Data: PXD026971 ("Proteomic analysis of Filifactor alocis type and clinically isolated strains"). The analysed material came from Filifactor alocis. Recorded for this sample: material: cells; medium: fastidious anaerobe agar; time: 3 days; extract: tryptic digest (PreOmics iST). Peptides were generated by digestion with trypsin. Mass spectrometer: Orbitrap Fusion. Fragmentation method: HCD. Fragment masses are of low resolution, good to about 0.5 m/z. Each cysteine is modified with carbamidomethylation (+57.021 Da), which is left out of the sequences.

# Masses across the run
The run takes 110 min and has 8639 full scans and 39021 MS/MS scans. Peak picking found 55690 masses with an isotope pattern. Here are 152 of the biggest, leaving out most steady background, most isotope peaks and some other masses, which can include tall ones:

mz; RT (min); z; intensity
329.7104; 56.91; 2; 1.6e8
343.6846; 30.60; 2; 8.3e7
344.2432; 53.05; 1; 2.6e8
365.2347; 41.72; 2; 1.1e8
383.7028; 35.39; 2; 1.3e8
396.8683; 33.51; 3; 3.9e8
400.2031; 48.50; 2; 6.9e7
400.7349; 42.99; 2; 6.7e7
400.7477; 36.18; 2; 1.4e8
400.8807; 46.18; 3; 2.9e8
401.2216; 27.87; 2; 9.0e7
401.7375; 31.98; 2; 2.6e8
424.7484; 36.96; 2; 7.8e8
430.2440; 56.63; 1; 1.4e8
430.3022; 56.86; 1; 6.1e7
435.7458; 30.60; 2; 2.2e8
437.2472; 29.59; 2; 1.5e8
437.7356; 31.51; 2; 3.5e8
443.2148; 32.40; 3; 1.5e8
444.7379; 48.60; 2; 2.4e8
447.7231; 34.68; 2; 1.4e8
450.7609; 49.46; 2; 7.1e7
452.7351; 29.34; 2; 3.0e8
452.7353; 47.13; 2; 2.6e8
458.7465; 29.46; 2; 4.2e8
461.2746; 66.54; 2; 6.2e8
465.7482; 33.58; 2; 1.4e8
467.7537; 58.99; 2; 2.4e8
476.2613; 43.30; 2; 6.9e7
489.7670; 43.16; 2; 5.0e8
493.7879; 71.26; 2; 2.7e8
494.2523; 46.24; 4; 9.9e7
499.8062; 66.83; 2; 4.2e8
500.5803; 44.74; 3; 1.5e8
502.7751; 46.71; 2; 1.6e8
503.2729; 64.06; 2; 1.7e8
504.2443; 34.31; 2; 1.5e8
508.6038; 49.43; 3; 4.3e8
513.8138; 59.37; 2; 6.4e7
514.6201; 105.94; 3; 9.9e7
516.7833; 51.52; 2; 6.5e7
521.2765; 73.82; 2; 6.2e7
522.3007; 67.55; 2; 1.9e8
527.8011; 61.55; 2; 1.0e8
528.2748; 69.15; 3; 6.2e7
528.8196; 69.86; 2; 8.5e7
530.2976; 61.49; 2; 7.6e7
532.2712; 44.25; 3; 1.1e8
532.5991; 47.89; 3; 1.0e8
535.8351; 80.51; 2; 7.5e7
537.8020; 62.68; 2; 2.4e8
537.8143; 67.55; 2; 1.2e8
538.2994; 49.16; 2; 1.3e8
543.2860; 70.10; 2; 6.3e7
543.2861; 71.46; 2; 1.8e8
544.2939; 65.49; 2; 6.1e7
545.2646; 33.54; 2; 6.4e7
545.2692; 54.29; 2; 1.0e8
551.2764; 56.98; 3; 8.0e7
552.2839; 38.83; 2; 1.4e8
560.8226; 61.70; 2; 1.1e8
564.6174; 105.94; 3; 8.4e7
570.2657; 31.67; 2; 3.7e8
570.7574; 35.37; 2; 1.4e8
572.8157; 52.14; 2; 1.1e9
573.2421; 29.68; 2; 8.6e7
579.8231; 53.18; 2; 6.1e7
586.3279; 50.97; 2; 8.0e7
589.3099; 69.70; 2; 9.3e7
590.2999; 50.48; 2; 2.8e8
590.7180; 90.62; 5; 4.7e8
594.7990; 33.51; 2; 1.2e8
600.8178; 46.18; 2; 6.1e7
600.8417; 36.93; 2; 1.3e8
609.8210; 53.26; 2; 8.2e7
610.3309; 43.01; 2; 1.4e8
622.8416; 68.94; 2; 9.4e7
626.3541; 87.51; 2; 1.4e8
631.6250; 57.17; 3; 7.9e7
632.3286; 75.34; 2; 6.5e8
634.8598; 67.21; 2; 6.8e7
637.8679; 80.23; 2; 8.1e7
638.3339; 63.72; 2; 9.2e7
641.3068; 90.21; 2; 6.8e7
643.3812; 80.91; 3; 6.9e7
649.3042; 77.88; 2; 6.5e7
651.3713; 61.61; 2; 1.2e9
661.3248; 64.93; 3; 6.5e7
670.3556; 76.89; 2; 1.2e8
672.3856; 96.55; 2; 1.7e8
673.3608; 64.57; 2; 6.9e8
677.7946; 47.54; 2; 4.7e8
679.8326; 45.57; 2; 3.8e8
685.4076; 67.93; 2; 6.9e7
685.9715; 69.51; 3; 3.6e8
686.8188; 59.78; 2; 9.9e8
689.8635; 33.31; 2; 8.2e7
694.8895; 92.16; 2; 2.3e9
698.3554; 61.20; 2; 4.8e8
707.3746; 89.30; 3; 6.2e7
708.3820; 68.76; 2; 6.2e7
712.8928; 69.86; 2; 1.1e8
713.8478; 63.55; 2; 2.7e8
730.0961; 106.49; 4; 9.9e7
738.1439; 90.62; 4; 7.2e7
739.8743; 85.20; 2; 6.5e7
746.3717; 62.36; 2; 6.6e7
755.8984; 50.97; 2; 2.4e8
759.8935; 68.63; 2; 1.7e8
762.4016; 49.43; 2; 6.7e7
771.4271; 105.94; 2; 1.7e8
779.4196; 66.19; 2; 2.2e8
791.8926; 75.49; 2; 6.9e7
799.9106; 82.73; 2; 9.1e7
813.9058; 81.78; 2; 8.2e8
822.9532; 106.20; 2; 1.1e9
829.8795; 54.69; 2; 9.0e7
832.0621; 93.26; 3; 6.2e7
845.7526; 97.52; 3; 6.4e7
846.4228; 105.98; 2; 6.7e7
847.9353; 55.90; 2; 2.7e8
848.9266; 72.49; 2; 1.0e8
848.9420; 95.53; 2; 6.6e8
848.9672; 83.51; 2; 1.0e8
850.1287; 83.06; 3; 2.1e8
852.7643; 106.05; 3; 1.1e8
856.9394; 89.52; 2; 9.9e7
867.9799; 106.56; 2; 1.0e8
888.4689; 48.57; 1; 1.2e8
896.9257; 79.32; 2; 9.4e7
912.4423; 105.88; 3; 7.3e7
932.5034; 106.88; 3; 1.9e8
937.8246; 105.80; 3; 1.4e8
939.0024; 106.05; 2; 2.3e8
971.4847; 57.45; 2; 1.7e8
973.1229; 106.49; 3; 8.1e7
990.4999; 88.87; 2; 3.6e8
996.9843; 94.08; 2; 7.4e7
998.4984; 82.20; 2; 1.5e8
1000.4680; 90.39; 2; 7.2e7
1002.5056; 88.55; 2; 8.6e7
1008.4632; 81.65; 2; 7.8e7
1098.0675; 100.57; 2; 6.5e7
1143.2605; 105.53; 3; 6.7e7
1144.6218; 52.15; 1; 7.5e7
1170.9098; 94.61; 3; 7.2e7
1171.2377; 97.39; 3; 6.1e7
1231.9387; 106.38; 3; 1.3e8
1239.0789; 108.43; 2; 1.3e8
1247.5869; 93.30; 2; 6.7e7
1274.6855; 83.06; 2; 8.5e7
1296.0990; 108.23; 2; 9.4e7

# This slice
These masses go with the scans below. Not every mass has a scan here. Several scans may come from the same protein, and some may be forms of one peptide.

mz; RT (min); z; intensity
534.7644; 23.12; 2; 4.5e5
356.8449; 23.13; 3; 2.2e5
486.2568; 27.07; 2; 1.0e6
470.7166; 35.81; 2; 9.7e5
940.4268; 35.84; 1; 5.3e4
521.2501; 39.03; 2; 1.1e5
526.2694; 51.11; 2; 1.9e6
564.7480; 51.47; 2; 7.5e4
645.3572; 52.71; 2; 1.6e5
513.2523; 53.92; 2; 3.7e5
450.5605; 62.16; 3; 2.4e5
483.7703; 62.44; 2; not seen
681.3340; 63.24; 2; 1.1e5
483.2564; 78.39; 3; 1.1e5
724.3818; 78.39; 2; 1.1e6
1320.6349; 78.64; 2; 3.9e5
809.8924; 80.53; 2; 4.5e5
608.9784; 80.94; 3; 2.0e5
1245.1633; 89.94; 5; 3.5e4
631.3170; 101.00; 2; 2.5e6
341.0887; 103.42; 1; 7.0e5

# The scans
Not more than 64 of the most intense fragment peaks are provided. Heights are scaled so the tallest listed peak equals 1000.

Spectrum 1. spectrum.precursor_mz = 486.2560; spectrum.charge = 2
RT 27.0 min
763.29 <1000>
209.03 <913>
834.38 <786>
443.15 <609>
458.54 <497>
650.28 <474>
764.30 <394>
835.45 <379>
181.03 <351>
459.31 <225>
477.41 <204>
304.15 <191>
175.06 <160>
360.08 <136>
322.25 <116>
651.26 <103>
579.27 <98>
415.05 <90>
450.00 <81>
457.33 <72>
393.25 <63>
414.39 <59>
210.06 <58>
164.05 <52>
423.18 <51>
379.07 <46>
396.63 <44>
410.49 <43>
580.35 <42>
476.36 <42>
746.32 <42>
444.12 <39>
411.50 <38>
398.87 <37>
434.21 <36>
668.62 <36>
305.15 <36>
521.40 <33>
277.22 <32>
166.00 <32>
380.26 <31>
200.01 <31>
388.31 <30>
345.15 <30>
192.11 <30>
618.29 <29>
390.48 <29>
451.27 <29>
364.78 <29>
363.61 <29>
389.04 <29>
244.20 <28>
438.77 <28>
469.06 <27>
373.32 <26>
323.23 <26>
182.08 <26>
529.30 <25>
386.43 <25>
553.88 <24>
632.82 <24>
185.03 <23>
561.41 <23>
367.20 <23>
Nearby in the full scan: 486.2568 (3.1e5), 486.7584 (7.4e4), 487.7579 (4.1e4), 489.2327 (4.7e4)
First choice: HAIAQFER
Confidence: 99%
Assigned peaks:
763.29 <1000> = y6+
209.03 <913> = b2+
834.38 <786> = y7+
443.15 <609> = ?
458.54 <497> = ?
650.28 <474> = y5+
764.30 <394> = y6+ isotope
835.45 <379> = y7+ isotope
181.03 <351> = a2+
459.31 <225> = ?
477.41 <204> = precursor-H2O++
304.15 <191> = y2+ or b3-H2O+
175.06 <160> = y1+
360.08 <136> = ?
322.25 <116> = b3+
651.26 <103> = ?
579.27 <98> = y4+
415.05 <90> = ?
450.00 <81> = ?
457.33 <72> = ?
393.25 <63> = b4+
414.39 <59> = ?
210.06 <58> = ?
164.05 <52> = ?
423.18 <51> = ?
379.07 <46> = ?
396.63 <44> = ?
410.49 <43> = ?
580.35 <42> = y4+ isotope
476.36 <42> = ?
746.32 <42> = y6-NH3+
444.12 <39> = ?
411.50 <38> = ?
398.87 <37> = ?
434.21 <36> = y3-NH3+
668.62 <36> = ?
305.15 <36> = ?
521.40 <33> = ?
277.22 <32> = ?
166.00 <32> = ?
380.26 <31> = ?
200.01 <31> = ?
388.31 <30> = ?
345.15 <30> = ?
192.11 <30> = ?
618.29 <29> = ?
390.48 <29> = ?
451.27 <29> = y3+
364.78 <29> = ?
363.61 <29> = ?
389.04 <29> = ?
244.20 <28> = ?
438.77 <28> = ?
469.06 <27> = ?
373.32 <26> = ?
323.23 <26> = ?
182.08 <26> = ?
529.30 <25> = ?
386.43 <25> = ?
553.88 <24> = ?
632.82 <24> = ?
185.03 <23> = ?
561.41 <23> = ?
367.20 <23> = ?

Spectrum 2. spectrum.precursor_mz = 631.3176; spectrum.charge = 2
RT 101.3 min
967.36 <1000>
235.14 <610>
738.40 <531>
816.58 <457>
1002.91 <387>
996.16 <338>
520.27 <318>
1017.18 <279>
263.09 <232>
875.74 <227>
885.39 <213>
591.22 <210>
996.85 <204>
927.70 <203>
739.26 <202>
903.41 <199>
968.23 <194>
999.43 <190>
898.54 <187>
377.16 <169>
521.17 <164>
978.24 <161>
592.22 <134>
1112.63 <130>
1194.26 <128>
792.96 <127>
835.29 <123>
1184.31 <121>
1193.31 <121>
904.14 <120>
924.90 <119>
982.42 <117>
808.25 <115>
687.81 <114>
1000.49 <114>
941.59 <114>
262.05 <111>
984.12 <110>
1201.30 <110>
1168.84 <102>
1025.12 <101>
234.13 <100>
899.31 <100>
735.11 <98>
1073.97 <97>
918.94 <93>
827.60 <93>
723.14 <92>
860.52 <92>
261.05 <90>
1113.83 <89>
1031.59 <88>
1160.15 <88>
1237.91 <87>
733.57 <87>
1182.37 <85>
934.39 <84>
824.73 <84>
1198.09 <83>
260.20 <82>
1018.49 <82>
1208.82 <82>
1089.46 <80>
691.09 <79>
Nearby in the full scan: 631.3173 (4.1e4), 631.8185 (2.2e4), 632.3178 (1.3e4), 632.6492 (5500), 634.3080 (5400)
First choice: DFNFFAPYLK
Confidence: 99%
Assigned peaks:
967.36 <1000> = ?
235.14 <610> = a2+
738.40 <531> = y6+
816.58 <457> = ?
1002.91 <387> = ?
996.16 <338> = ?
520.27 <318> = y4+
1017.18 <279> = ?
263.09 <232> = b2+
875.74 <227> = ?
885.39 <213> = y7+
591.22 <210> = y5+
996.85 <204> = ?
927.70 <203> = ?
739.26 <202> = y6+ isotope
903.41 <199> = ?
968.23 <194> = ?
999.43 <190> = y8+
898.54 <187> = ?
377.16 <169> = b3+
521.17 <164> = ?
978.24 <161> = ?
592.22 <134> = ?
1112.63 <130> = ?
1194.26 <128> = ?
792.96 <127> = ?
835.29 <123> = ?
1184.31 <121> = ?
1193.31 <121> = ?
904.14 <120> = ?
924.90 <119> = ?
982.42 <117> = ?
808.25 <115> = ?
687.81 <114> = ?
1000.49 <114> = y8+ isotope
941.59 <114> = ?
262.05 <111> = ?
984.12 <110> = ?
1201.30 <110> = ?
1168.84 <102> = ?
1025.12 <101> = ?
234.13 <100> = ?
899.31 <100> = ?
735.11 <98> = ?
1073.97 <97> = ?
918.94 <93> = ?
827.60 <93> = ?
723.14 <92> = ?
860.52 <92> = ?
261.05 <90> = ?
1113.83 <89> = ?
1031.59 <88> = ?
1160.15 <88> = ?
1237.91 <87> = ?
733.57 <87> = ?
1182.37 <85> = ?
934.39 <84> = ?
824.73 <84> = ?
1198.09 <83> = ?
260.20 <82> = y2+
1018.49 <82> = ?
1208.82 <82> = ?
1089.46 <80> = ?
691.09 <79> = ?

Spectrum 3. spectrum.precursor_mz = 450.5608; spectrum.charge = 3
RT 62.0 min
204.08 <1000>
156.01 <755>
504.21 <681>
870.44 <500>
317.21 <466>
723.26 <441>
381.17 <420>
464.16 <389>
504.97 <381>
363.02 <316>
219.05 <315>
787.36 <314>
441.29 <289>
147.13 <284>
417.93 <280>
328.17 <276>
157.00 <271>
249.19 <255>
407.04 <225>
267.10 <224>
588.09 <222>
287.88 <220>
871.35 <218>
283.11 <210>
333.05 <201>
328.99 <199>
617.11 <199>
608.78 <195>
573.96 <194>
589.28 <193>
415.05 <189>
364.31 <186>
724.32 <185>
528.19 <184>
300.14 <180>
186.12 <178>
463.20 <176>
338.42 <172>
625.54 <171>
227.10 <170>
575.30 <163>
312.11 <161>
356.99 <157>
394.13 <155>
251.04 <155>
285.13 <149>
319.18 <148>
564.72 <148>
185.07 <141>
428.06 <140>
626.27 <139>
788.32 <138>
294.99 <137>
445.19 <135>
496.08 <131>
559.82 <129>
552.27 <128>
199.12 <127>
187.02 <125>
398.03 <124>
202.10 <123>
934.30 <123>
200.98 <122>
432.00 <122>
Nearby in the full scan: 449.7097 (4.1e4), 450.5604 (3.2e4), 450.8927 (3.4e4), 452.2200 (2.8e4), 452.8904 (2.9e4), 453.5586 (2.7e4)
First choice: VNEHFMQFLGK
Confidence: 98%
Assigned peaks:
204.08 <1000> = y2+
156.01 <755> = ?
504.21 <681> = y8++
870.44 <500> = y7+
317.21 <466> = y3+
723.26 <441> = y6+
381.17 <420> = ?
464.16 <389> = y4+
504.97 <381> = ?
363.02 <316> = ?
219.05 <315> = ?
787.36 <314> = ?
441.29 <289> = ?
147.13 <284> = y1+
417.93 <280> = ?
328.17 <276> = ?
157.00 <271> = ?
249.19 <255> = ?
407.04 <225> = ?
267.10 <224> = ?
588.09 <222> = ?
287.88 <220> = ?
871.35 <218> = y7+ isotope
283.11 <210> = ?
333.05 <201> = ?
328.99 <199> = ?
617.11 <199> = ?
608.78 <195> = ?
573.96 <194> = b9++
589.28 <193> = ?
415.05 <189> = ?
364.31 <186> = ?
724.32 <185> = y6+ isotope
528.19 <184> = ?
300.14 <180> = y3-NH3+
186.12 <178> = a2+ or y2-H2O+
463.20 <176> = b4-NH3+
338.42 <172> = ?
625.54 <171> = ?
227.10 <170> = ?
575.30 <163> = y5-NH3+
312.11 <161> = ?
356.99 <157> = ?
394.13 <155> = ?
251.04 <155> = ?
285.13 <149> = ?
319.18 <148> = ?
564.72 <148> = ?
185.07 <141> = ?
428.06 <140> = ?
626.27 <139> = y10++
788.32 <138> = ?
294.99 <137> = ?
445.19 <135> = ?
496.08 <131> = ?
559.82 <129> = ?
552.27 <128> = ?
199.12 <127> = ?
187.02 <125> = ?
398.03 <124> = ?
202.10 <123> = ?
934.30 <123> = ?
200.98 <122> = ?
432.00 <122> = ?

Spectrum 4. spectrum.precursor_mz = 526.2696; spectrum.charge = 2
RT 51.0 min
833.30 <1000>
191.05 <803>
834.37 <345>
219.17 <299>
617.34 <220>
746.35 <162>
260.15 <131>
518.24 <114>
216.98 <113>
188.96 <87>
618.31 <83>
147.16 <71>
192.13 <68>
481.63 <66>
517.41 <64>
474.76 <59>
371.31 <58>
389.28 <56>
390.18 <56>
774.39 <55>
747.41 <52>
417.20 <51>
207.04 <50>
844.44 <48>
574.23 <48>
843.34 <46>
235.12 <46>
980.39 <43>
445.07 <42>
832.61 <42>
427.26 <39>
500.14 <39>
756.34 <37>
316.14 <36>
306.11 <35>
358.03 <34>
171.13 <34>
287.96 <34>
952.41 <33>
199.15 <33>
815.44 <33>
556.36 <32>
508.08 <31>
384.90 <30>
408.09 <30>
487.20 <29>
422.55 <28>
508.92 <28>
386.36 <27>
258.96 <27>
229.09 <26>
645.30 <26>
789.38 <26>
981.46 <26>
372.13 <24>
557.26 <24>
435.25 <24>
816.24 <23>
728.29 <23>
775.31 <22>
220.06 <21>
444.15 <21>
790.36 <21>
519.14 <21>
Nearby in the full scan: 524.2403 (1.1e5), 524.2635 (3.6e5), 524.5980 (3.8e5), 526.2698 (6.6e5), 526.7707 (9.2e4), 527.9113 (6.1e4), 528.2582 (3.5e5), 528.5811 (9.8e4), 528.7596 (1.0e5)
First choice: AFSEVEELK
Confidence: 99%
Assigned peaks:
833.30 <1000> = y7+
191.05 <803> = a2+
834.37 <345> = y7+ isotope
219.17 <299> = b2+
617.34 <220> = y5+
746.35 <162> = y6+
260.15 <131> = y2+
518.24 <114> = y4+
216.98 <113> = ?
188.96 <87> = ?
618.31 <83> = y5+ isotope
147.16 <71> = y1+
192.13 <68> = ?
481.63 <66> = ?
517.41 <64> = ?
474.76 <59> = ?
371.31 <58> = ?
389.28 <56> = y3+
390.18 <56> = ?
774.39 <55> = b7-H2O+
747.41 <52> = y6+ isotope
417.20 <51> = ?
207.04 <50> = ?
844.44 <48> = ?
574.23 <48> = ?
843.34 <46> = ?
235.12 <46> = ?
980.39 <43> = y8+
445.07 <42> = ?
832.61 <42> = ?
427.26 <39> = ?
500.14 <39> = ?
756.34 <37> = ?
316.14 <36> = ?
306.11 <35> = b3+
358.03 <34> = ?
171.13 <34> = ?
287.96 <34> = ?
952.41 <33> = ?
199.15 <33> = ?
815.44 <33> = y7-H2O+
556.36 <32> = ?
508.08 <31> = ?
384.90 <30> = ?
408.09 <30> = ?
487.20 <29> = ?
422.55 <28> = ?
508.92 <28> = ?
386.36 <27> = ?
258.96 <27> = ?
229.09 <26> = ?
645.30 <26> = b6-H2O+
789.38 <26> = ?
981.46 <26> = y8+ isotope
372.13 <24> = ?
557.26 <24> = ?
435.25 <24> = b4+
816.24 <23> = ?
728.29 <23> = y6-H2O+
775.31 <22> = b7-H2O+ isotope
220.06 <21> = ?
444.15 <21> = ?
790.36 <21> = ?
519.14 <21> = y4+ isotope

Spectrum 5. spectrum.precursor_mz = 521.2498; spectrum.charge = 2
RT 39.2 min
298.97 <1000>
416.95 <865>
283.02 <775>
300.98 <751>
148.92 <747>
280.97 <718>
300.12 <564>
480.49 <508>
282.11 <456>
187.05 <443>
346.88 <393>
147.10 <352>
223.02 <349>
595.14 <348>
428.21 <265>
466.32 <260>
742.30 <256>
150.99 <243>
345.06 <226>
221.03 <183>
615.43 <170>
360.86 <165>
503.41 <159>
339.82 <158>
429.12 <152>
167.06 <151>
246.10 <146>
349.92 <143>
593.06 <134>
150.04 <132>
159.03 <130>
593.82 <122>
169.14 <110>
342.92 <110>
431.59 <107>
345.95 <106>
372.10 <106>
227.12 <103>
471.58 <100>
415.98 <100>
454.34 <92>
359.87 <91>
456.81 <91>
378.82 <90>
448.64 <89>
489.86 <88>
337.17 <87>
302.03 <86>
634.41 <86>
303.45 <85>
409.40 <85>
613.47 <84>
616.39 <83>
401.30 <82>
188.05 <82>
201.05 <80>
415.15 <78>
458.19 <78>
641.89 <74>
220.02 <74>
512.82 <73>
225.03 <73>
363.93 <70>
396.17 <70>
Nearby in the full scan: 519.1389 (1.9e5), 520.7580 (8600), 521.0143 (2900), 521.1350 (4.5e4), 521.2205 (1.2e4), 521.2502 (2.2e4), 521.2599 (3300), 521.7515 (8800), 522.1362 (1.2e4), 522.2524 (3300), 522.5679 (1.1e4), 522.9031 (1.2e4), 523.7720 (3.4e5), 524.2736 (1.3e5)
First choice: EGLM[+15.9949]EGYVK
Confidence: 99%
Assigned peaks:
298.97 <1000> = ?
416.95 <865> = ?
283.02 <775> = ?
300.98 <751> = ?
148.92 <747> = ?
280.97 <718> = ?
300.12 <564> = ?
480.49 <508> = ?
282.11 <456> = ?
187.05 <443> = b2+
346.88 <393> = ?
147.10 <352> = y1+
223.02 <349> = ?
595.14 <348> = y5+
428.21 <265> = y7++
466.32 <260> = y4+
742.30 <256> = y6+
150.99 <243> = ?
345.06 <226> = ?
221.03 <183> = ?
615.43 <170> = ?
360.86 <165> = ?
503.41 <159> = ?
339.82 <158> = ?
429.12 <152> = ?
167.06 <151> = ?
246.10 <146> = y2+
349.92 <143> = ?
593.06 <134> = ?
150.04 <132> = ?
159.03 <130> = a2+
593.82 <122> = ?
169.14 <110> = ?
342.92 <110> = ?
431.59 <107> = ?
345.95 <106> = ?
372.10 <106> = ?
227.12 <103> = ?
471.58 <100> = ?
415.98 <100> = ?
454.34 <92> = ?
359.87 <91> = ?
456.81 <91> = y8++
378.82 <90> = ?
448.64 <89> = ?
489.86 <88> = ?
337.17 <87> = ?
302.03 <86> = ?
634.41 <86> = ?
303.45 <85> = ?
409.40 <85> = ?
613.47 <84> = ?
616.39 <83> = ?
401.30 <82> = ?
188.05 <82> = ?
201.05 <80> = ?
415.15 <78> = ?
458.19 <78> = ?
641.89 <74> = ?
220.02 <74> = ?
512.82 <73> = ?
225.03 <73> = ?
363.93 <70> = ?
396.17 <70> = ?

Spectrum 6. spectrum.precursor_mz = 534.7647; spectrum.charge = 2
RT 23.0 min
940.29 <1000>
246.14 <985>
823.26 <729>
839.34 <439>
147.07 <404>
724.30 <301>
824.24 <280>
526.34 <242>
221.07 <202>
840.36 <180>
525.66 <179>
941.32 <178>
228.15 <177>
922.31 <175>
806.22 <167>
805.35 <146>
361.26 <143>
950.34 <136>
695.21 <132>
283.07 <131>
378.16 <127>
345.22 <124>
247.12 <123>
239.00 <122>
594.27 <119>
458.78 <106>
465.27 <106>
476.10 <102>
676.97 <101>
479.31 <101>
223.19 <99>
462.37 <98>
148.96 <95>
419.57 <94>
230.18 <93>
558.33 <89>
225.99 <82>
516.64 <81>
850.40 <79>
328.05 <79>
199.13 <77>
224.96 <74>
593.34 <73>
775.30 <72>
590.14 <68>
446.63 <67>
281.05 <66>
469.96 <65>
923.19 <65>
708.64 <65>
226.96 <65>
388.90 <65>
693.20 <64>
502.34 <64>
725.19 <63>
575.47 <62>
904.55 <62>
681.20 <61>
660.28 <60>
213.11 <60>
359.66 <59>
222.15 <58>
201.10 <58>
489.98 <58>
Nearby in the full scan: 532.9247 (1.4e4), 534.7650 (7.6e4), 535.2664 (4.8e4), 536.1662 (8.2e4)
First choice: KTDTFDDVK
Confidence: 99%
Assigned peaks:
940.29 <1000> = y8+
246.14 <985> = y2+
823.26 <729> = b7+
839.34 <439> = y7+
147.07 <404> = y1+
724.30 <301> = y6+
824.24 <280> = b7+ isotope
526.34 <242> = ?
221.07 <202> = ?
840.36 <180> = y7+ isotope
525.66 <179> = precursor-H2O++
941.32 <178> = y8+ isotope
228.15 <177> = y2-H2O+
922.31 <175> = b8+
806.22 <167> = b7-NH3+
805.35 <146> = b7-H2O+
361.26 <143> = y3+
950.34 <136> = ?
695.21 <132> = ?
283.07 <131> = ?
378.16 <127> = ?
345.22 <124> = b3+
247.12 <123> = ?
239.00 <122> = ?
594.27 <119> = ?
458.78 <106> = ?
465.27 <106> = ?
476.10 <102> = y4+
676.97 <101> = ?
479.31 <101> = ?
223.19 <99> = ?
462.37 <98> = ?
148.96 <95> = ?
419.57 <94> = ?
230.18 <93> = b2+
558.33 <89> = ?
225.99 <82> = ?
516.64 <81> = ?
850.40 <79> = ?
328.05 <79> = b3-NH3+
199.13 <77> = ?
224.96 <74> = ?
593.34 <73> = b5+
775.30 <72> = ?
590.14 <68> = ?
446.63 <67> = ?
281.05 <66> = ?
469.96 <65> = ?
923.19 <65> = b8+ isotope
708.64 <65> = ?
226.96 <65> = ?
388.90 <65> = ?
693.20 <64> = ?
502.34 <64> = ?
725.19 <63> = y6+ isotope
575.47 <62> = ?
904.55 <62> = ?
681.20 <61> = ?
660.28 <60> = ?
213.11 <60> = b2-NH3+
359.66 <59> = ?
222.15 <58> = ?
201.10 <58> = ?
489.98 <58> = ?

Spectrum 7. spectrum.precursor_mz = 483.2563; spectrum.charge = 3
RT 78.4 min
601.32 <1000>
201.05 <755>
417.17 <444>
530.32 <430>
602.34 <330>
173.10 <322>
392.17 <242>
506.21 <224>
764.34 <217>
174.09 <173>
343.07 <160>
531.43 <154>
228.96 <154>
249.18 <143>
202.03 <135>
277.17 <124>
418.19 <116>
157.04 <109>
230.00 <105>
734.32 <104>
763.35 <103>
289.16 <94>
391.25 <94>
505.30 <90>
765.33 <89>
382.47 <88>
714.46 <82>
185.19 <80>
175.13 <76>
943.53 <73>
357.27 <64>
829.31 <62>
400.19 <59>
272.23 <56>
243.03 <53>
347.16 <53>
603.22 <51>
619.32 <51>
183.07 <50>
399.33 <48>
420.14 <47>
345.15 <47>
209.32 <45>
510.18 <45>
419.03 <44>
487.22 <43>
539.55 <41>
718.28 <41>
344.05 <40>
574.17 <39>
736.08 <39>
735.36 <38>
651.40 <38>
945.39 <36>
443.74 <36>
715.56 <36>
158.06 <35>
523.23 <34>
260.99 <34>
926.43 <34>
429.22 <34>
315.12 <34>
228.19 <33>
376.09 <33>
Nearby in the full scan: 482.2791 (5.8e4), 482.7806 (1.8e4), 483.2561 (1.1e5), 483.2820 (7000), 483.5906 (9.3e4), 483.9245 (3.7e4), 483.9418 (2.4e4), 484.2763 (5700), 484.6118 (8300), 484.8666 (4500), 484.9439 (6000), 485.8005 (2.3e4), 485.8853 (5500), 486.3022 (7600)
First choice: DLYLNDIAIQNR
Confidence: 99%
Assigned peaks:
601.32 <1000> = y5+
201.05 <755> = a2+
417.17 <444> = y3+
530.32 <430> = y4+
602.34 <330> = y5+ isotope
173.10 <322> = ?
392.17 <242> = b3+
506.21 <224> = ?
764.34 <217> = ?
174.09 <173> = ?
343.07 <160> = ?
531.43 <154> = y4+ isotope
228.96 <154> = b2+
249.18 <143> = ?
202.03 <135> = ?
277.17 <124> = ?
418.19 <116> = y3+ isotope
157.04 <109> = y1-H2O+
230.00 <105> = ?
734.32 <104> = b6+
763.35 <103> = ?
289.16 <94> = y2+
391.25 <94> = ?
505.30 <90> = b4+
765.33 <89> = ?
382.47 <88> = ?
714.46 <82> = y6+
185.19 <80> = ?
175.13 <76> = ?
943.53 <73> = y8+
357.27 <64> = ?
829.31 <62> = ?
400.19 <59> = y3-NH3+
272.23 <56> = ?
243.03 <53> = ?
347.16 <53> = ?
603.22 <51> = ?
619.32 <51> = b5+
183.07 <50> = ?
399.33 <48> = ?
420.14 <47> = ?
345.15 <47> = ?
209.32 <45> = ?
510.18 <45> = ?
419.03 <44> = ?
487.22 <43> = b4-H2O+
539.55 <41> = ?
718.28 <41> = ?
344.05 <40> = ?
574.17 <39> = ?
736.08 <39> = ?
735.36 <38> = b6+ isotope
651.40 <38> = ?
945.39 <36> = ?
443.74 <36> = ?
715.56 <36> = y6+ isotope
158.06 <35> = ?
523.23 <34> = ?
260.99 <34> = ?
926.43 <34> = y8-NH3+
429.22 <34> = ?
315.12 <34> = ?
228.19 <33> = ?
376.09 <33> = ?

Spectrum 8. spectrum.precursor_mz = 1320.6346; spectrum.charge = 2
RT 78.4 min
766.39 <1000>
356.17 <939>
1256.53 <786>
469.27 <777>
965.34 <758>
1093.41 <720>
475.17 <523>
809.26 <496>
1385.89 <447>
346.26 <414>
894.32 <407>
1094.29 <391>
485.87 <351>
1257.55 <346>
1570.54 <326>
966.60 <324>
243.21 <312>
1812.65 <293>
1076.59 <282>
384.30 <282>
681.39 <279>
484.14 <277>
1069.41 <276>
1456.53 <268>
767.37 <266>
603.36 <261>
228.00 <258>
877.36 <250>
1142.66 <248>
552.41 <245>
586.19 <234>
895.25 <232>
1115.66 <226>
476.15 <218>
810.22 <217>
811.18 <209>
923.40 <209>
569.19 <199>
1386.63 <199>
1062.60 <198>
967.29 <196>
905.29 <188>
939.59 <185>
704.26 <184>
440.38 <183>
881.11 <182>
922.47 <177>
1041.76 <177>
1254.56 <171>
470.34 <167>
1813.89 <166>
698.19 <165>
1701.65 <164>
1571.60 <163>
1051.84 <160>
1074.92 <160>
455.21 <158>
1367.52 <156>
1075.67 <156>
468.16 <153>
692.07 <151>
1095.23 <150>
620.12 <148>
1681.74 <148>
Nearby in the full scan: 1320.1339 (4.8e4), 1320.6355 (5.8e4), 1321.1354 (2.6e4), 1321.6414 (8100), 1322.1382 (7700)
First choice: LDQLQTEIENAEYQAQYQEAQK
Confidence: 90%
Assigned peaks:
766.39 <1000> = y6+
356.17 <939> = ?
1256.53 <786> = y10+
469.27 <777> = ?
965.34 <758> = y8+
1093.41 <720> = y9+
475.17 <523> = y4+
809.26 <496> = ?
1385.89 <447> = ?
346.26 <414> = y3+
894.32 <407> = y7+
1094.29 <391> = y9+ isotope
485.87 <351> = ?
1257.55 <346> = y10+ isotope
1570.54 <326> = y13+
966.60 <324> = ?
243.21 <312> = ?
1812.65 <293> = y15+
1076.59 <282> = ?
384.30 <282> = ?
681.39 <279> = b6-H2O+
484.14 <277> = ?
1069.41 <276> = ?
1456.53 <268> = y12+
767.37 <266> = y6+ isotope
603.36 <261> = y5+
228.00 <258> = ?
877.36 <250> = y7-NH3+
1142.66 <248> = y19++
552.41 <245> = ?
586.19 <234> = y5-NH3+
895.25 <232> = y7+ isotope
1115.66 <226> = ?
476.15 <218> = y4+ isotope
810.22 <217> = ?
811.18 <209> = ?
923.40 <209> = b8-H2O+
569.19 <199> = ?
1386.63 <199> = ?
1062.60 <198> = ?
967.29 <196> = ?
905.29 <188> = ?
939.59 <185> = ?
704.26 <184> = ?
440.38 <183> = ?
881.11 <182> = ?
922.47 <177> = ?
1041.76 <177> = ?
1254.56 <171> = ?
470.34 <167> = ?
1813.89 <166> = ?
698.19 <165> = ?
1701.65 <164> = ?
1571.60 <163> = y13+ isotope
1051.84 <160> = ?
1074.92 <160> = ?
455.21 <158> = ?
1367.52 <156> = b12-NH3+ or y11-H2O+
1075.67 <156> = ?
468.16 <153> = ?
692.07 <151> = ?
1095.23 <150> = ?
620.12 <148> = ?
1681.74 <148> = y14-H2O+

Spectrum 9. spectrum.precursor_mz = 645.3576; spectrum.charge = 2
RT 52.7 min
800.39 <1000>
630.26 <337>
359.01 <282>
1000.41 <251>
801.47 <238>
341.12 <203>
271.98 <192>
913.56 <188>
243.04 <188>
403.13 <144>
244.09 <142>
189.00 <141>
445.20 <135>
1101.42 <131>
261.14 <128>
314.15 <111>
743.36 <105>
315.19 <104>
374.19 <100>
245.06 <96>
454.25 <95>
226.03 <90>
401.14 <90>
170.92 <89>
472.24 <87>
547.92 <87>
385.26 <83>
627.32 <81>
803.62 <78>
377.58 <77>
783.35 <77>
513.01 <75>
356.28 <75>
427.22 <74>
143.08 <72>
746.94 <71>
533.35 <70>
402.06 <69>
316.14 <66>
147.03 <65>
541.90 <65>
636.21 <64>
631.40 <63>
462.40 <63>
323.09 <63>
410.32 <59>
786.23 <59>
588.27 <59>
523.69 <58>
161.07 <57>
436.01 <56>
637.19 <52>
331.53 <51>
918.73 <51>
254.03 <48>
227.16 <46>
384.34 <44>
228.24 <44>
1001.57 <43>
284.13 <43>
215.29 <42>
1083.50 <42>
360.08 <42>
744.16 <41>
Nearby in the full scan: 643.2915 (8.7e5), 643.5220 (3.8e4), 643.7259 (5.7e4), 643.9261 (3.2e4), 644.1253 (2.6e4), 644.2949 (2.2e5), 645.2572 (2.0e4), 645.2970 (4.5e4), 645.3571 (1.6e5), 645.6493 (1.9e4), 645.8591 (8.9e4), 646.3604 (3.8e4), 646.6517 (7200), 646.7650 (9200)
First choice: STTSIGLGQALNK
Confidence: 99%
Assigned peaks:
800.39 <1000> = y8+
630.26 <337> = y6+
359.01 <282> = b4-H2O+
1000.41 <251> = y10+
801.47 <238> = y8+ isotope
341.12 <203> = ?
271.98 <192> = b3-H2O+
913.56 <188> = y9+
243.04 <188> = y2-H2O+
403.13 <144> = ?
244.09 <142> = ?
189.00 <141> = b2+
445.20 <135> = y4+
1101.42 <131> = y11+
261.14 <128> = y2+
314.15 <111> = ?
743.36 <105> = y7+
315.19 <104> = ?
374.19 <100> = y3+
245.06 <96> = ?
454.25 <95> = ?
226.03 <90> = ?
401.14 <90> = y8++
170.92 <89> = b2-H2O+
472.24 <87> = b5-H2O+
547.92 <87> = ?
385.26 <83> = ?
627.32 <81> = ?
803.62 <78> = ?
377.58 <77> = ?
783.35 <77> = y8-NH3+
513.01 <75> = ?
356.28 <75> = ?
427.22 <74> = y4-H2O+
143.08 <72> = ?
746.94 <71> = ?
533.35 <70> = ?
402.06 <69> = ?
316.14 <66> = ?
147.03 <65> = y1+
541.90 <65> = ?
636.21 <64> = ?
631.40 <63> = y6+ isotope
462.40 <63> = ?
323.09 <63> = ?
410.32 <59> = ?
786.23 <59> = ?
588.27 <59> = ?
523.69 <58> = ?
161.07 <57> = a2+
436.01 <56> = ?
637.19 <52> = ?
331.53 <51> = ?
918.73 <51> = ?
254.03 <48> = ?
227.16 <46> = ?
384.34 <44> = ?
228.24 <44> = ?
1001.57 <43> = ?
284.13 <43> = ?
215.29 <42> = ?
1083.50 <42> = y11-H2O+
360.08 <42> = ?
744.16 <41> = ?

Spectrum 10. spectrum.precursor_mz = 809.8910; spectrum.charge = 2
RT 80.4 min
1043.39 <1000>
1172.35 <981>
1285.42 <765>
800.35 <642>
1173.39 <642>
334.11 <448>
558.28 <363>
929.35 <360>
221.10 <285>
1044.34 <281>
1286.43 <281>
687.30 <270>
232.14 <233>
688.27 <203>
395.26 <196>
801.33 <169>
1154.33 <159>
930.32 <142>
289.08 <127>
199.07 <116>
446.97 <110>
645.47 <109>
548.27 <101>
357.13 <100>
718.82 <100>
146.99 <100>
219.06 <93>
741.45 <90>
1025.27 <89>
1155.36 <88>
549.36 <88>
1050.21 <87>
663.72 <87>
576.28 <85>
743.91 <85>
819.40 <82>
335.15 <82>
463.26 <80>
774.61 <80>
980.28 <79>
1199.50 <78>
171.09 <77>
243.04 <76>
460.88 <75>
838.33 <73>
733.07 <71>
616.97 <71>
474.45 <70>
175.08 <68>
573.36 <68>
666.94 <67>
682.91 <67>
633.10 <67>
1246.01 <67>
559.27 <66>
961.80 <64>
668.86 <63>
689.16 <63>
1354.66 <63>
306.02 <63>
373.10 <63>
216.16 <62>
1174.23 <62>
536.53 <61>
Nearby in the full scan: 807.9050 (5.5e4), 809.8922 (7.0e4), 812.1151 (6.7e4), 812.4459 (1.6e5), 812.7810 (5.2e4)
First choice: YGILENELEYYGR
Confidence: 99%
Assigned peaks:
1043.39 <1000> = y8+
1172.35 <981> = y9+
1285.42 <765> = y10+
800.35 <642> = y6+
1173.39 <642> = y9+ isotope
334.11 <448> = b3+
558.28 <363> = y4+
929.35 <360> = y7+
221.10 <285> = b2+
1044.34 <281> = y8+ isotope
1286.43 <281> = y10+ isotope
687.30 <270> = y5+
232.14 <233> = y2+
688.27 <203> = ?
395.26 <196> = y3+
801.33 <169> = y6+ isotope
1154.33 <159> = ?
930.32 <142> = y7+ isotope
289.08 <127> = ?
199.07 <116> = ?
446.97 <110> = b4+
645.47 <109> = ?
548.27 <101> = a5+
357.13 <100> = ?
718.82 <100> = ?
146.99 <100> = ?
219.06 <93> = ?
741.45 <90> = ?
1025.27 <89> = ?
1155.36 <88> = ?
549.36 <88> = ?
1050.21 <87> = ?
663.72 <87> = ?
576.28 <85> = b5+
743.91 <85> = ?
819.40 <82> = b7+
335.15 <82> = ?
463.26 <80> = ?
774.61 <80> = ?
980.28 <79> = ?
1199.50 <78> = ?
171.09 <77> = ?
243.04 <76> = ?
460.88 <75> = ?
838.33 <73> = ?
733.07 <71> = ?
616.97 <71> = ?
474.45 <70> = ?
175.08 <68> = y1+
573.36 <68> = ?
666.94 <67> = ?
682.91 <67> = ?
633.10 <67> = ?
1246.01 <67> = ?
559.27 <66> = y4+ isotope
961.80 <64> = ?
668.86 <63> = ?
689.16 <63> = ?
1354.66 <63> = ?
306.02 <63> = a3+
373.10 <63> = ?
216.16 <62> = ?
1174.23 <62> = ?
536.53 <61> = ?

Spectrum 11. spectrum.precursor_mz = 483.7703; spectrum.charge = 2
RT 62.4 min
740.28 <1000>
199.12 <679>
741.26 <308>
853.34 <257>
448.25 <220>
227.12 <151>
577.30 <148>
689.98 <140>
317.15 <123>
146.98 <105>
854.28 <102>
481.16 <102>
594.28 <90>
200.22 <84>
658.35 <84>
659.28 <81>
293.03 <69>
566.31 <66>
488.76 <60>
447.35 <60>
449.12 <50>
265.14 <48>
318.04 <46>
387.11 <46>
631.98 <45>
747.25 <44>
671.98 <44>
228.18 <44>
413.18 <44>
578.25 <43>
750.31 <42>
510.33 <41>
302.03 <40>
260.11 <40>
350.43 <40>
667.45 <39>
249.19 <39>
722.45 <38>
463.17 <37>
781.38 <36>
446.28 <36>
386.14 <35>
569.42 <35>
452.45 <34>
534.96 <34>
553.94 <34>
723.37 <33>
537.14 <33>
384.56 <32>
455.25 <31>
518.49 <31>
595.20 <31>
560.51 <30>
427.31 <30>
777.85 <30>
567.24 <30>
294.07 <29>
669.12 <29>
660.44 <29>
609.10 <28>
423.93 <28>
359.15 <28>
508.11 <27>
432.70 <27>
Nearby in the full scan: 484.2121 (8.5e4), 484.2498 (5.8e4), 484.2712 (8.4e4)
First choice: LLYEMGIK
Confidence: 99%
Assigned peaks:
740.28 <1000> = y6+
199.12 <679> = a2+
741.26 <308> = y6+ isotope
853.34 <257> = y7+
448.25 <220> = y4+
227.12 <151> = b2+
577.30 <148> = y5+
689.98 <140> = ?
317.15 <123> = y3+
146.98 <105> = y1+
854.28 <102> = y7+ isotope
481.16 <102> = ?
594.28 <90> = ?
200.22 <84> = ?
658.35 <84> = ?
659.28 <81> = ?
293.03 <69> = ?
566.31 <66> = ?
488.76 <60> = ?
447.35 <60> = ?
449.12 <50> = y4+ isotope
265.14 <48> = ?
318.04 <46> = ?
387.11 <46> = ?
631.98 <45> = ?
747.25 <44> = ?
671.98 <44> = ?
228.18 <44> = ?
413.18 <44> = ?
578.25 <43> = y5+ isotope
750.31 <42> = ?
510.33 <41> = ?
302.03 <40> = ?
260.11 <40> = y2+
350.43 <40> = ?
667.45 <39> = ?
249.19 <39> = ?
722.45 <38> = ?
463.17 <37> = ?
781.38 <36> = ?
446.28 <36> = ?
386.14 <35> = ?
569.42 <35> = ?
452.45 <34> = ?
534.96 <34> = ?
553.94 <34> = ?
723.37 <33> = ?
537.14 <33> = ?
384.56 <32> = ?
455.25 <31> = ?
518.49 <31> = ?
595.20 <31> = ?
560.51 <30> = ?
427.31 <30> = ?
777.85 <30> = ?
567.24 <30> = ?
294.07 <29> = ?
669.12 <29> = ?
660.44 <29> = ?
609.10 <28> = ?
423.93 <28> = ?
359.15 <28> = ?
508.11 <27> = ?
432.70 <27> = ?

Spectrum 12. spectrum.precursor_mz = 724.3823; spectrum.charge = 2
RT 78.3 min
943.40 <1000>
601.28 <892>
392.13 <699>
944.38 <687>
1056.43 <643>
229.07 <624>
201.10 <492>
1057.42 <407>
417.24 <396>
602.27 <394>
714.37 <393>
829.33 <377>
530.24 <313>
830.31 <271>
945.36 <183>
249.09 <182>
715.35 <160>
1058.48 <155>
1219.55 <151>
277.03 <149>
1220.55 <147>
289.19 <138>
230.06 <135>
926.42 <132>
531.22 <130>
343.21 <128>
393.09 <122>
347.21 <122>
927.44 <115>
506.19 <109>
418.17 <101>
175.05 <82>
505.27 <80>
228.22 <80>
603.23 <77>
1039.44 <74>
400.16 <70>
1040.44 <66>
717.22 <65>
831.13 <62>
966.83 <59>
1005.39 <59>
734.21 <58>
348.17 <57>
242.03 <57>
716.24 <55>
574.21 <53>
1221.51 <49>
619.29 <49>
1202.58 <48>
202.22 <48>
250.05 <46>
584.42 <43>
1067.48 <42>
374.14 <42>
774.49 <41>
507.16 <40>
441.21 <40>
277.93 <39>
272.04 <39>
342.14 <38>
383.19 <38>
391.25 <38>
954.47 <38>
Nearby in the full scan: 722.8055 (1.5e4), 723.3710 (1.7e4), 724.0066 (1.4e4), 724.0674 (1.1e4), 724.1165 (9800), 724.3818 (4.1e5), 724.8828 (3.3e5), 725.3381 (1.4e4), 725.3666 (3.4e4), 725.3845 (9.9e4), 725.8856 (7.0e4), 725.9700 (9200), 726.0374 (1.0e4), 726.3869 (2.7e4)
Same neutral mass as scan 7, in a different charge state and at about the same time. Shared peaks include scan 7's b5+, b6+, y2+, y3+, y4+, y5+, y6+ and y8+.
First choice: DLYLNDIAIQNR
Confidence: 99%
Assigned peaks:
943.40 <1000> = y8+
601.28 <892> = y5+
392.13 <699> = b3+
944.38 <687> = y8+ isotope
1056.43 <643> = y9+
229.07 <624> = b2+
201.10 <492> = a2+
1057.42 <407> = y9+ isotope
417.24 <396> = y3+
602.27 <394> = y5+ isotope
714.37 <393> = y6+
829.33 <377> = y7+
530.24 <313> = y4+
830.31 <271> = ?
945.36 <183> = ?
249.09 <182> = ?
715.35 <160> = ?
1058.48 <155> = ?
1219.55 <151> = y10+
277.03 <149> = ?
1220.55 <147> = ?
289.19 <138> = y2+
230.06 <135> = ?
926.42 <132> = y8-NH3+
531.22 <130> = y4+ isotope
343.21 <128> = ?
393.09 <122> = b3+ isotope
347.21 <122> = ?
927.44 <115> = ?
506.19 <109> = ?
418.17 <101> = y3+ isotope
175.05 <82> = y1+
505.27 <80> = b4+
228.22 <80> = ?
603.23 <77> = ?
1039.44 <74> = y9-NH3+
400.16 <70> = y3-NH3+
1040.44 <66> = ?
717.22 <65> = b6-NH3+
831.13 <62> = ?
966.83 <59> = ?
1005.39 <59> = ?
734.21 <58> = b6+
348.17 <57> = ?
242.03 <57> = ?
716.24 <55> = ?
574.21 <53> = ?
1221.51 <49> = ?
619.29 <49> = b5+
1202.58 <48> = y10-NH3+
202.22 <48> = ?
250.05 <46> = ?
584.42 <43> = ?
1067.48 <42> = ?
374.14 <42> = b3-H2O+
774.49 <41> = ?
507.16 <40> = ?
441.21 <40> = ?
277.93 <39> = ?
272.04 <39> = y2-NH3+
342.14 <38> = ?
383.19 <38> = ?
391.25 <38> = ?
954.47 <38> = ?

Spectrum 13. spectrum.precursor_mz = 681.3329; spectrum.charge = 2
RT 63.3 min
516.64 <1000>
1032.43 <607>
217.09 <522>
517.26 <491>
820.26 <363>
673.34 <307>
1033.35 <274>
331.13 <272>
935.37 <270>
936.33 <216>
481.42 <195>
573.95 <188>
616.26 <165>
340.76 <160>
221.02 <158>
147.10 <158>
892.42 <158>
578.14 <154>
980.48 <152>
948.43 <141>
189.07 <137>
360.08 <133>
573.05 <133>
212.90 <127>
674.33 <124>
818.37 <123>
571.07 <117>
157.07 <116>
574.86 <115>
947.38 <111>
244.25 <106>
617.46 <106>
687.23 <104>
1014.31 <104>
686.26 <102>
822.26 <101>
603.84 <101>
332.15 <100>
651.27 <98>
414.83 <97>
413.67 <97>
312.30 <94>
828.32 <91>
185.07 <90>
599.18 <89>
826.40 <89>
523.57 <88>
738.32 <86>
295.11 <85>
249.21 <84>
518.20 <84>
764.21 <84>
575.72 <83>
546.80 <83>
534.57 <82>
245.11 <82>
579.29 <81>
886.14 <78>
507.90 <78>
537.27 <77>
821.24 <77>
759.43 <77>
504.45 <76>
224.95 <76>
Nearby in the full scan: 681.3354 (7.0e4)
First choice: unknown

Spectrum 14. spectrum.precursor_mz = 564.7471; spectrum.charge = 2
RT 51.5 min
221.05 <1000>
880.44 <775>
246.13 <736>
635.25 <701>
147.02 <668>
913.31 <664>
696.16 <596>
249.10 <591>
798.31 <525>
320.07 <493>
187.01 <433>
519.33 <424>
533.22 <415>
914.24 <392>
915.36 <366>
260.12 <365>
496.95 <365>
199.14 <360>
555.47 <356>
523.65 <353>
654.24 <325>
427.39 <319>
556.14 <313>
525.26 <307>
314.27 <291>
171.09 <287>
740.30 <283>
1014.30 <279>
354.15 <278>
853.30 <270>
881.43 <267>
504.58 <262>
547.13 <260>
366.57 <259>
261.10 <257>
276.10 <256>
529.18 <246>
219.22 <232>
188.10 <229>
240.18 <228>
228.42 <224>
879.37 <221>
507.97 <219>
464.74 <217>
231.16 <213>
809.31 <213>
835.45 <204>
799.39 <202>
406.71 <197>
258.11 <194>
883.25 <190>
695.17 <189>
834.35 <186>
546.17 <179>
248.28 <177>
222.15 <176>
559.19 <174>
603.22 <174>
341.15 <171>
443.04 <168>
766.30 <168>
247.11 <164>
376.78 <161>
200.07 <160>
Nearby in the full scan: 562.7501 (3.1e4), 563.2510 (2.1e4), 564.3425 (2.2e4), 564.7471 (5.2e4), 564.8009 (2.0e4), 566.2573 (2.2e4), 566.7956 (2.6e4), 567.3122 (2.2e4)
First choice: unassigned

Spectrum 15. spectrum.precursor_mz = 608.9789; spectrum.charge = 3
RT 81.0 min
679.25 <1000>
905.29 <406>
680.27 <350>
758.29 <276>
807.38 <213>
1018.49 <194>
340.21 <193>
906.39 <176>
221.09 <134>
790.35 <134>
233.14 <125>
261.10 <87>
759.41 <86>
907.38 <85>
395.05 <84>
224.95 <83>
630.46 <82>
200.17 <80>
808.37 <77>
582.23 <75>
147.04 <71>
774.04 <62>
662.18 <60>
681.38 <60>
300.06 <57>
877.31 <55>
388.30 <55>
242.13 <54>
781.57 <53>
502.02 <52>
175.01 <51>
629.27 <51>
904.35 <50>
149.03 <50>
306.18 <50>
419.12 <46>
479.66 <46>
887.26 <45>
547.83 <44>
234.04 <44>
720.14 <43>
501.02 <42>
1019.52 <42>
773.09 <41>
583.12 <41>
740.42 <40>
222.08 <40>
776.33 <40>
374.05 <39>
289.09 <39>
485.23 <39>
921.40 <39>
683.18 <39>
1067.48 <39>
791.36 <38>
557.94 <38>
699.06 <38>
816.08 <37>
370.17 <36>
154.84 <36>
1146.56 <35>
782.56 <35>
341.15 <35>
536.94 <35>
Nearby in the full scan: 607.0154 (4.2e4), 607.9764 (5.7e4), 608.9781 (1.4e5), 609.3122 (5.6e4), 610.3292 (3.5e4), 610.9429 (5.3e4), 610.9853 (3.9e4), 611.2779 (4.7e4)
First choice: KEEEIEFLQPYLMR
Confidence: 99%
Assigned peaks:
679.25 <1000> = y5+
905.29 <406> = b7+
680.27 <350> = y5+ isotope
758.29 <276> = b6+
807.38 <213> = y6+
1018.49 <194> = b8+
340.21 <193> = y5++
906.39 <176> = b7+ isotope
221.09 <134> = ?
790.35 <134> = y6-NH3+
233.14 <125> = ?
261.10 <87> = ?
759.41 <86> = b6+ isotope
907.38 <85> = ?
395.05 <84> = ?
224.95 <83> = ?
630.46 <82> = ?
200.17 <80> = ?
808.37 <77> = y6+ isotope
582.23 <75> = y4+
147.04 <71> = ?
774.04 <62> = ?
662.18 <60> = ?
681.38 <60> = ?
300.06 <57> = ?
877.31 <55> = ?
388.30 <55> = ?
242.13 <54> = ?
781.57 <53> = ?
502.02 <52> = ?
175.01 <51> = y1+
629.27 <51> = b5+
904.35 <50> = ?
149.03 <50> = ?
306.18 <50> = y2+
419.12 <46> = y3+
479.66 <46> = ?
887.26 <45> = ?
547.83 <44> = ?
234.04 <44> = ?
720.14 <43> = ?
501.02 <42> = ?
1019.52 <42> = b8+ isotope
773.09 <41> = ?
583.12 <41> = ?
740.42 <40> = ?
222.08 <40> = ?
776.33 <40> = ?
374.05 <39> = ?
289.09 <39> = y2-NH3+
485.23 <39> = ?
921.40 <39> = ?
683.18 <39> = ?
1067.48 <39> = y8+
791.36 <38> = y6-NH3+ isotope
557.94 <38> = ?
699.06 <38> = ?
816.08 <37> = ?
370.17 <36> = b3-NH3+
154.84 <36> = ?
1146.56 <35> = b9+
782.56 <35> = ?
341.15 <35> = ?
536.94 <35> = ?

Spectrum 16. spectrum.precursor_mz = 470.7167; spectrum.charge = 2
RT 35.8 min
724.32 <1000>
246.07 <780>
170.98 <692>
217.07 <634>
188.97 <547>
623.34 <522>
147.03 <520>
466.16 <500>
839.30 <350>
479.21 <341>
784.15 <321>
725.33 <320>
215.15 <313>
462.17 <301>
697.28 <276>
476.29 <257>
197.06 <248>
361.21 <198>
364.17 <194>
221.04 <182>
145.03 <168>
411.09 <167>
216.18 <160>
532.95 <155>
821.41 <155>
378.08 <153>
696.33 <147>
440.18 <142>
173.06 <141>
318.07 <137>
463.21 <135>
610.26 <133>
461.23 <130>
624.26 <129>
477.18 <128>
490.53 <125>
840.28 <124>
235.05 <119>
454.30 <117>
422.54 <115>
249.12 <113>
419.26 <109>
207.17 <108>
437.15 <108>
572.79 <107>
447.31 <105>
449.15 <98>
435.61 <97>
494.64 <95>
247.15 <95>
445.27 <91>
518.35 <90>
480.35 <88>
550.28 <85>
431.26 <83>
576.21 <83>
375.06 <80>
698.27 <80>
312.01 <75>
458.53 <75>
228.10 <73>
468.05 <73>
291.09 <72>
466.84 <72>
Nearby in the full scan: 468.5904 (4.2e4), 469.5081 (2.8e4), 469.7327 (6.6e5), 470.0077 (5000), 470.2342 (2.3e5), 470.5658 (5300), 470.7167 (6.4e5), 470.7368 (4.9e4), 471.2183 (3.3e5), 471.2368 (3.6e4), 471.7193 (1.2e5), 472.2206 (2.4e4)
Compared with scan 6, the neutral mass is about 128.10 Da lighter. The peaks in common include that scan's y1+, y2+, y3+, y4+, y6+ and y7+. Moved by the same mass: that scan's b3+ to 217.07 (b2+ here).
First choice: TDTFDDVK
Confidence: 99%
Assigned peaks:
724.32 <1000> = y6+
246.07 <780> = y2+
170.98 <692> = ?
217.07 <634> = b2+
188.97 <547> = a2+
623.34 <522> = y5+
147.03 <520> = y1+
466.16 <500> = ?
839.30 <350> = y7+
479.21 <341> = ?
784.15 <321> = ?
725.33 <320> = y6+ isotope
215.15 <313> = ?
462.17 <301> = ?
697.28 <276> = ?
476.29 <257> = y4+
197.06 <248> = ?
361.21 <198> = y3+
364.17 <194> = ?
221.04 <182> = ?
145.03 <168> = ?
411.09 <167> = ?
216.18 <160> = ?
532.95 <155> = ?
821.41 <155> = ?
378.08 <153> = ?
696.33 <147> = ?
440.18 <142> = ?
173.06 <141> = ?
318.07 <137> = b3+
463.21 <135> = ?
610.26 <133> = ?
461.23 <130> = ?
624.26 <129> = y5+ isotope
477.18 <128> = ?
490.53 <125> = ?
840.28 <124> = y7+ isotope
235.05 <119> = ?
454.30 <117> = ?
422.54 <115> = ?
249.12 <113> = ?
419.26 <109> = ?
207.17 <108> = ?
437.15 <108> = ?
572.79 <107> = ?
447.31 <105> = ?
449.15 <98> = ?
435.61 <97> = ?
494.64 <95> = ?
247.15 <95> = ?
445.27 <91> = ?
518.35 <90> = ?
480.35 <88> = ?
550.28 <85> = ?
431.26 <83> = ?
576.21 <83> = ?
375.06 <80> = ?
698.27 <80> = ?
312.01 <75> = y5++
458.53 <75> = ?
228.10 <73> = y2-H2O+
468.05 <73> = ?
291.09 <72> = ?
466.84 <72> = ?

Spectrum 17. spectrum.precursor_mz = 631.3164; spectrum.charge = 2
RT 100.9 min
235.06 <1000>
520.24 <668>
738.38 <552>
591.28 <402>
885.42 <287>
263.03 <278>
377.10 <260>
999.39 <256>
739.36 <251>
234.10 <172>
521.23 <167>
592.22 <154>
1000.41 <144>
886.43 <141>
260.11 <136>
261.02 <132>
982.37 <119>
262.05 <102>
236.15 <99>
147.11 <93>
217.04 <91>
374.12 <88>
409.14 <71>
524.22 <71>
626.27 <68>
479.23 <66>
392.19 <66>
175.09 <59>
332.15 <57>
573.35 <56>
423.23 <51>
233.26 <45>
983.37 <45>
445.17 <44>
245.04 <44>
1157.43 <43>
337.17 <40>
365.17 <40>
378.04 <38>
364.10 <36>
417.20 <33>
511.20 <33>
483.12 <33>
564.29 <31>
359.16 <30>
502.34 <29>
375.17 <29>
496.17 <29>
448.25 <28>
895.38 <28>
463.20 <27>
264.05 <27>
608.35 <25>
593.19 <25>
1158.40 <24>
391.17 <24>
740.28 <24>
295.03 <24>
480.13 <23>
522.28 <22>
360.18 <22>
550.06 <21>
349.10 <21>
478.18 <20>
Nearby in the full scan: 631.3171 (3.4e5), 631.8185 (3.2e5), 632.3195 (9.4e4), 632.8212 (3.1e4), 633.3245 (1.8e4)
The same precursor as scan 2 and at about the same time. The peaks in common include scan 2's b2+, b3+, y2+, y4+, y5+, y6+, y7+ and y8+.
First choice: DFNFFAPYLK
Confidence: 99%
Assigned peaks:
235.06 <1000> = a2+
520.24 <668> = y4+
738.38 <552> = y6+
591.28 <402> = y5+
885.42 <287> = y7+
263.03 <278> = b2+
377.10 <260> = b3+
999.39 <256> = y8+
739.36 <251> = y6+ isotope
234.10 <172> = ?
521.23 <167> = y4+ isotope
592.22 <154> = y5+ isotope
1000.41 <144> = y8+ isotope
886.43 <141> = y7+ isotope
260.11 <136> = y2+
261.02 <132> = ?
982.37 <119> = y8-NH3+
262.05 <102> = ?
236.15 <99> = ?
147.11 <93> = y1+
217.04 <91> = ?
374.12 <88> = ?
409.14 <71> = ?
524.22 <71> = b4+
626.27 <68> = ?
479.23 <66> = ?
392.19 <66> = ?
175.09 <59> = ?
332.15 <57> = ?
573.35 <56> = ?
423.23 <51> = y3+
233.26 <45> = ?
983.37 <45> = y8-NH3+ isotope
445.17 <44> = ?
245.04 <44> = b2-H2O+
1157.43 <43> = ?
337.17 <40> = ?
365.17 <40> = ?
378.04 <38> = b3+ isotope
364.10 <36> = ?
417.20 <33> = ?
511.20 <33> = ?
483.12 <33> = ?
564.29 <31> = ?
359.16 <30> = b3-H2O+
502.34 <29> = y4-H2O+
375.17 <29> = ?
496.17 <29> = a4+
448.25 <28> = ?
895.38 <28> = ?
463.20 <27> = ?
264.05 <27> = ?
608.35 <25> = ?
593.19 <25> = ?
1158.40 <24> = ?
391.17 <24> = ?
740.28 <24> = ?
295.03 <24> = ?
480.13 <23> = ?
522.28 <22> = ?
360.18 <22> = ?
550.06 <21> = ?
349.10 <21> = a3+
478.18 <20> = ?

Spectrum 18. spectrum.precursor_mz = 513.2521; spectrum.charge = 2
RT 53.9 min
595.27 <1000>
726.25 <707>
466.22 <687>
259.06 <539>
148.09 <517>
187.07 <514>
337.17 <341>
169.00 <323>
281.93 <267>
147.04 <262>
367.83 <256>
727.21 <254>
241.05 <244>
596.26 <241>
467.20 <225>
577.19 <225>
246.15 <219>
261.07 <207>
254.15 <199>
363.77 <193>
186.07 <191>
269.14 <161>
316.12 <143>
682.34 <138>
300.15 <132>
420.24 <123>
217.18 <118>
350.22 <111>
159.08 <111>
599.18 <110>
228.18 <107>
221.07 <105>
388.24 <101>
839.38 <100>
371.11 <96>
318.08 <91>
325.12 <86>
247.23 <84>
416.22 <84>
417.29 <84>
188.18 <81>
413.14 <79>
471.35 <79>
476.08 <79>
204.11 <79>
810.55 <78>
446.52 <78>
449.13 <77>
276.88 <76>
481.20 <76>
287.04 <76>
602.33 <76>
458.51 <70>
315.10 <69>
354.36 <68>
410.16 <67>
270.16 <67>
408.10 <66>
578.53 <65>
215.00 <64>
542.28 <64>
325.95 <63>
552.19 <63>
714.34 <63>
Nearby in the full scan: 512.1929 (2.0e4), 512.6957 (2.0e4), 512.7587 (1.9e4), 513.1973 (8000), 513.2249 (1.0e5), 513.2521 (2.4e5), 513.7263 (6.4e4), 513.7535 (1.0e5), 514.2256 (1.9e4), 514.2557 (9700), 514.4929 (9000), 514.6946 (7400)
Relative to scan 5, this peptide measures about 16.00 Da lighter. The peaks in common include that scan's b2+, y1+, y2+, y4+ and y5+. Shifted by that mass, divided by the ion's charge: that scan's y6+ to 726.25, y7++ to 420.24.
First choice: EGLMEGYVK
Confidence: 99%
Assigned peaks:
595.27 <1000> = y5+
726.25 <707> = y6+
466.22 <687> = y4+
259.06 <539> = ?
148.09 <517> = ?
187.07 <514> = b2+
337.17 <341> = ?
169.00 <323> = b2-H2O+
281.93 <267> = ?
147.04 <262> = y1+
367.83 <256> = ?
727.21 <254> = y6+ isotope
241.05 <244> = ?
596.26 <241> = y5+ isotope
467.20 <225> = y4+ isotope
577.19 <225> = ?
246.15 <219> = y2+
261.07 <207> = ?
254.15 <199> = ?
363.77 <193> = y6++
186.07 <191> = ?
269.14 <161> = ?
316.12 <143> = ?
682.34 <138> = ?
300.15 <132> = b3+
420.24 <123> = y7++
217.18 <118> = ?
350.22 <111> = ?
159.08 <111> = a2+
599.18 <110> = b6-H2O+
228.18 <107> = y2-H2O+
221.07 <105> = ?
388.24 <101> = ?
839.38 <100> = y7+
371.11 <96> = ?
318.08 <91> = ?
325.12 <86> = ?
247.23 <84> = ?
416.22 <84> = ?
417.29 <84> = ?
188.18 <81> = ?
413.14 <79> = b4-H2O+
471.35 <79> = ?
476.08 <79> = ?
204.11 <79> = ?
810.55 <78> = ?
446.52 <78> = ?
449.13 <77> = ?
276.88 <76> = ?
481.20 <76> = ?
287.04 <76> = ?
602.33 <76> = ?
458.51 <70> = ?
315.10 <69> = ?
354.36 <68> = ?
410.16 <67> = ?
270.16 <67> = ?
408.10 <66> = ?
578.53 <65> = ?
215.00 <64> = ?
542.28 <64> = b5-H2O+
325.95 <63> = ?
552.19 <63> = ?
714.34 <63> = ?

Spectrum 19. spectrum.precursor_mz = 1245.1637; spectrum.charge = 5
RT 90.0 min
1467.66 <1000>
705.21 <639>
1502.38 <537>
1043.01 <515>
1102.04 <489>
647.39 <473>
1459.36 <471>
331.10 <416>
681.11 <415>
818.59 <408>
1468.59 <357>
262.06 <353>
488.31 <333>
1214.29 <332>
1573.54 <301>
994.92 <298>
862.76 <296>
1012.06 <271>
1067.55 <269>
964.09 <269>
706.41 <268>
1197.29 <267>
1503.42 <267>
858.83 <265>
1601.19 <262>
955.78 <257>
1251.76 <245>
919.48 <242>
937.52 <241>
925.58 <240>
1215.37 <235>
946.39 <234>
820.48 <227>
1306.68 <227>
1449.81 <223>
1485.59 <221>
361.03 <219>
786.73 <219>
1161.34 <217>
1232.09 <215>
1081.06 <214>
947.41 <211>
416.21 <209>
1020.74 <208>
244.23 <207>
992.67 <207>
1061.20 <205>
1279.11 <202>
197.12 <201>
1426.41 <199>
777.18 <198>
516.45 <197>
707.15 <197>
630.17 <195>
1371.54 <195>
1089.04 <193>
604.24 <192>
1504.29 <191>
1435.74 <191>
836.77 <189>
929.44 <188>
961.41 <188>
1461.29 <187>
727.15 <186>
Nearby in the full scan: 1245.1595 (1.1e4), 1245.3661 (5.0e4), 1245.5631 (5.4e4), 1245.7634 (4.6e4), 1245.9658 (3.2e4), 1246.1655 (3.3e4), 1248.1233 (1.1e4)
First choice: not identified

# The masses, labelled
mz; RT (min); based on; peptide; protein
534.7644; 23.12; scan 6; KTDTFDDVK; Fimbrial assembly protein PilN (D6GS59)
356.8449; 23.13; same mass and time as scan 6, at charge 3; KTDTFDDVK; Fimbrial assembly protein PilN (D6GS59)
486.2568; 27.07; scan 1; HAIAQFER; Fimbrial assembly protein PilN (D6GS59)
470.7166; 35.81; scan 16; TDTFDDVK; Fimbrial assembly protein PilN (D6GS59)
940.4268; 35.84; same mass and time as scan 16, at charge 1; TDTFDDVK; Fimbrial assembly protein PilN (D6GS59)
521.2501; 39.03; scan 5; EGLM[+15.9949]EGYVK; nusB
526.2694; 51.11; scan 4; AFSEVEELK; Fimbrial assembly protein PilN (D6GS59)
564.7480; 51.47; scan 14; not assigned; -
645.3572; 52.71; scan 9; STTSIGLGQALNK; fhs
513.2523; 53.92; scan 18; EGLMEGYVK; nusB
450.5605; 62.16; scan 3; VNEHFMQFLGK; Fimbrial assembly protein PilN (D6GS59)
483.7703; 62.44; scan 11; LLYEMGIK; nusB
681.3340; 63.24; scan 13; not assigned; -
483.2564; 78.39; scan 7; DLYLNDIAIQNR; Fimbrial assembly protein PilN (D6GS59)
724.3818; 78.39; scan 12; DLYLNDIAIQNR; Fimbrial assembly protein PilN (D6GS59)
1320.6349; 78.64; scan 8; LDQLQTEIENAEYQAQYQEAQK; Fimbrial assembly protein PilN (D6GS59)
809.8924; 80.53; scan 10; YGILENELEYYGR; fhs
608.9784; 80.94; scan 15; KEEEIEFLQPYLMR; nusB
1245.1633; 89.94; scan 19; not assigned; -
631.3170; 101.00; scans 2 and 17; DFNFFAPYLK; Fimbrial assembly protein PilN (D6GS59)
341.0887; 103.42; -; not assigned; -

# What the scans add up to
- Scans 1, 2, 3, 4, 6, 7, 8, 12, 16 and 17: 8 peptides of Fimbrial assembly protein PilN (HMPREF0389_00415, D6GS59). These scans cover residues 3-12, 53-83, 102-112, 117-128, 140-147 and 151-159 of its 223 residues.
- Scans 5, 11, 15 and 18: 3 peptides of Transcription antitermination protein NusB (nusB, D6GPT4). These scans cover residues 13-43 of its 142 residues.
- Scans 9 and 10: 2 peptides of Formate--tetrahydrofolate ligase (fhs, D6GU15). These scans cover residues 26-38 and 75-87 of its 559 residues.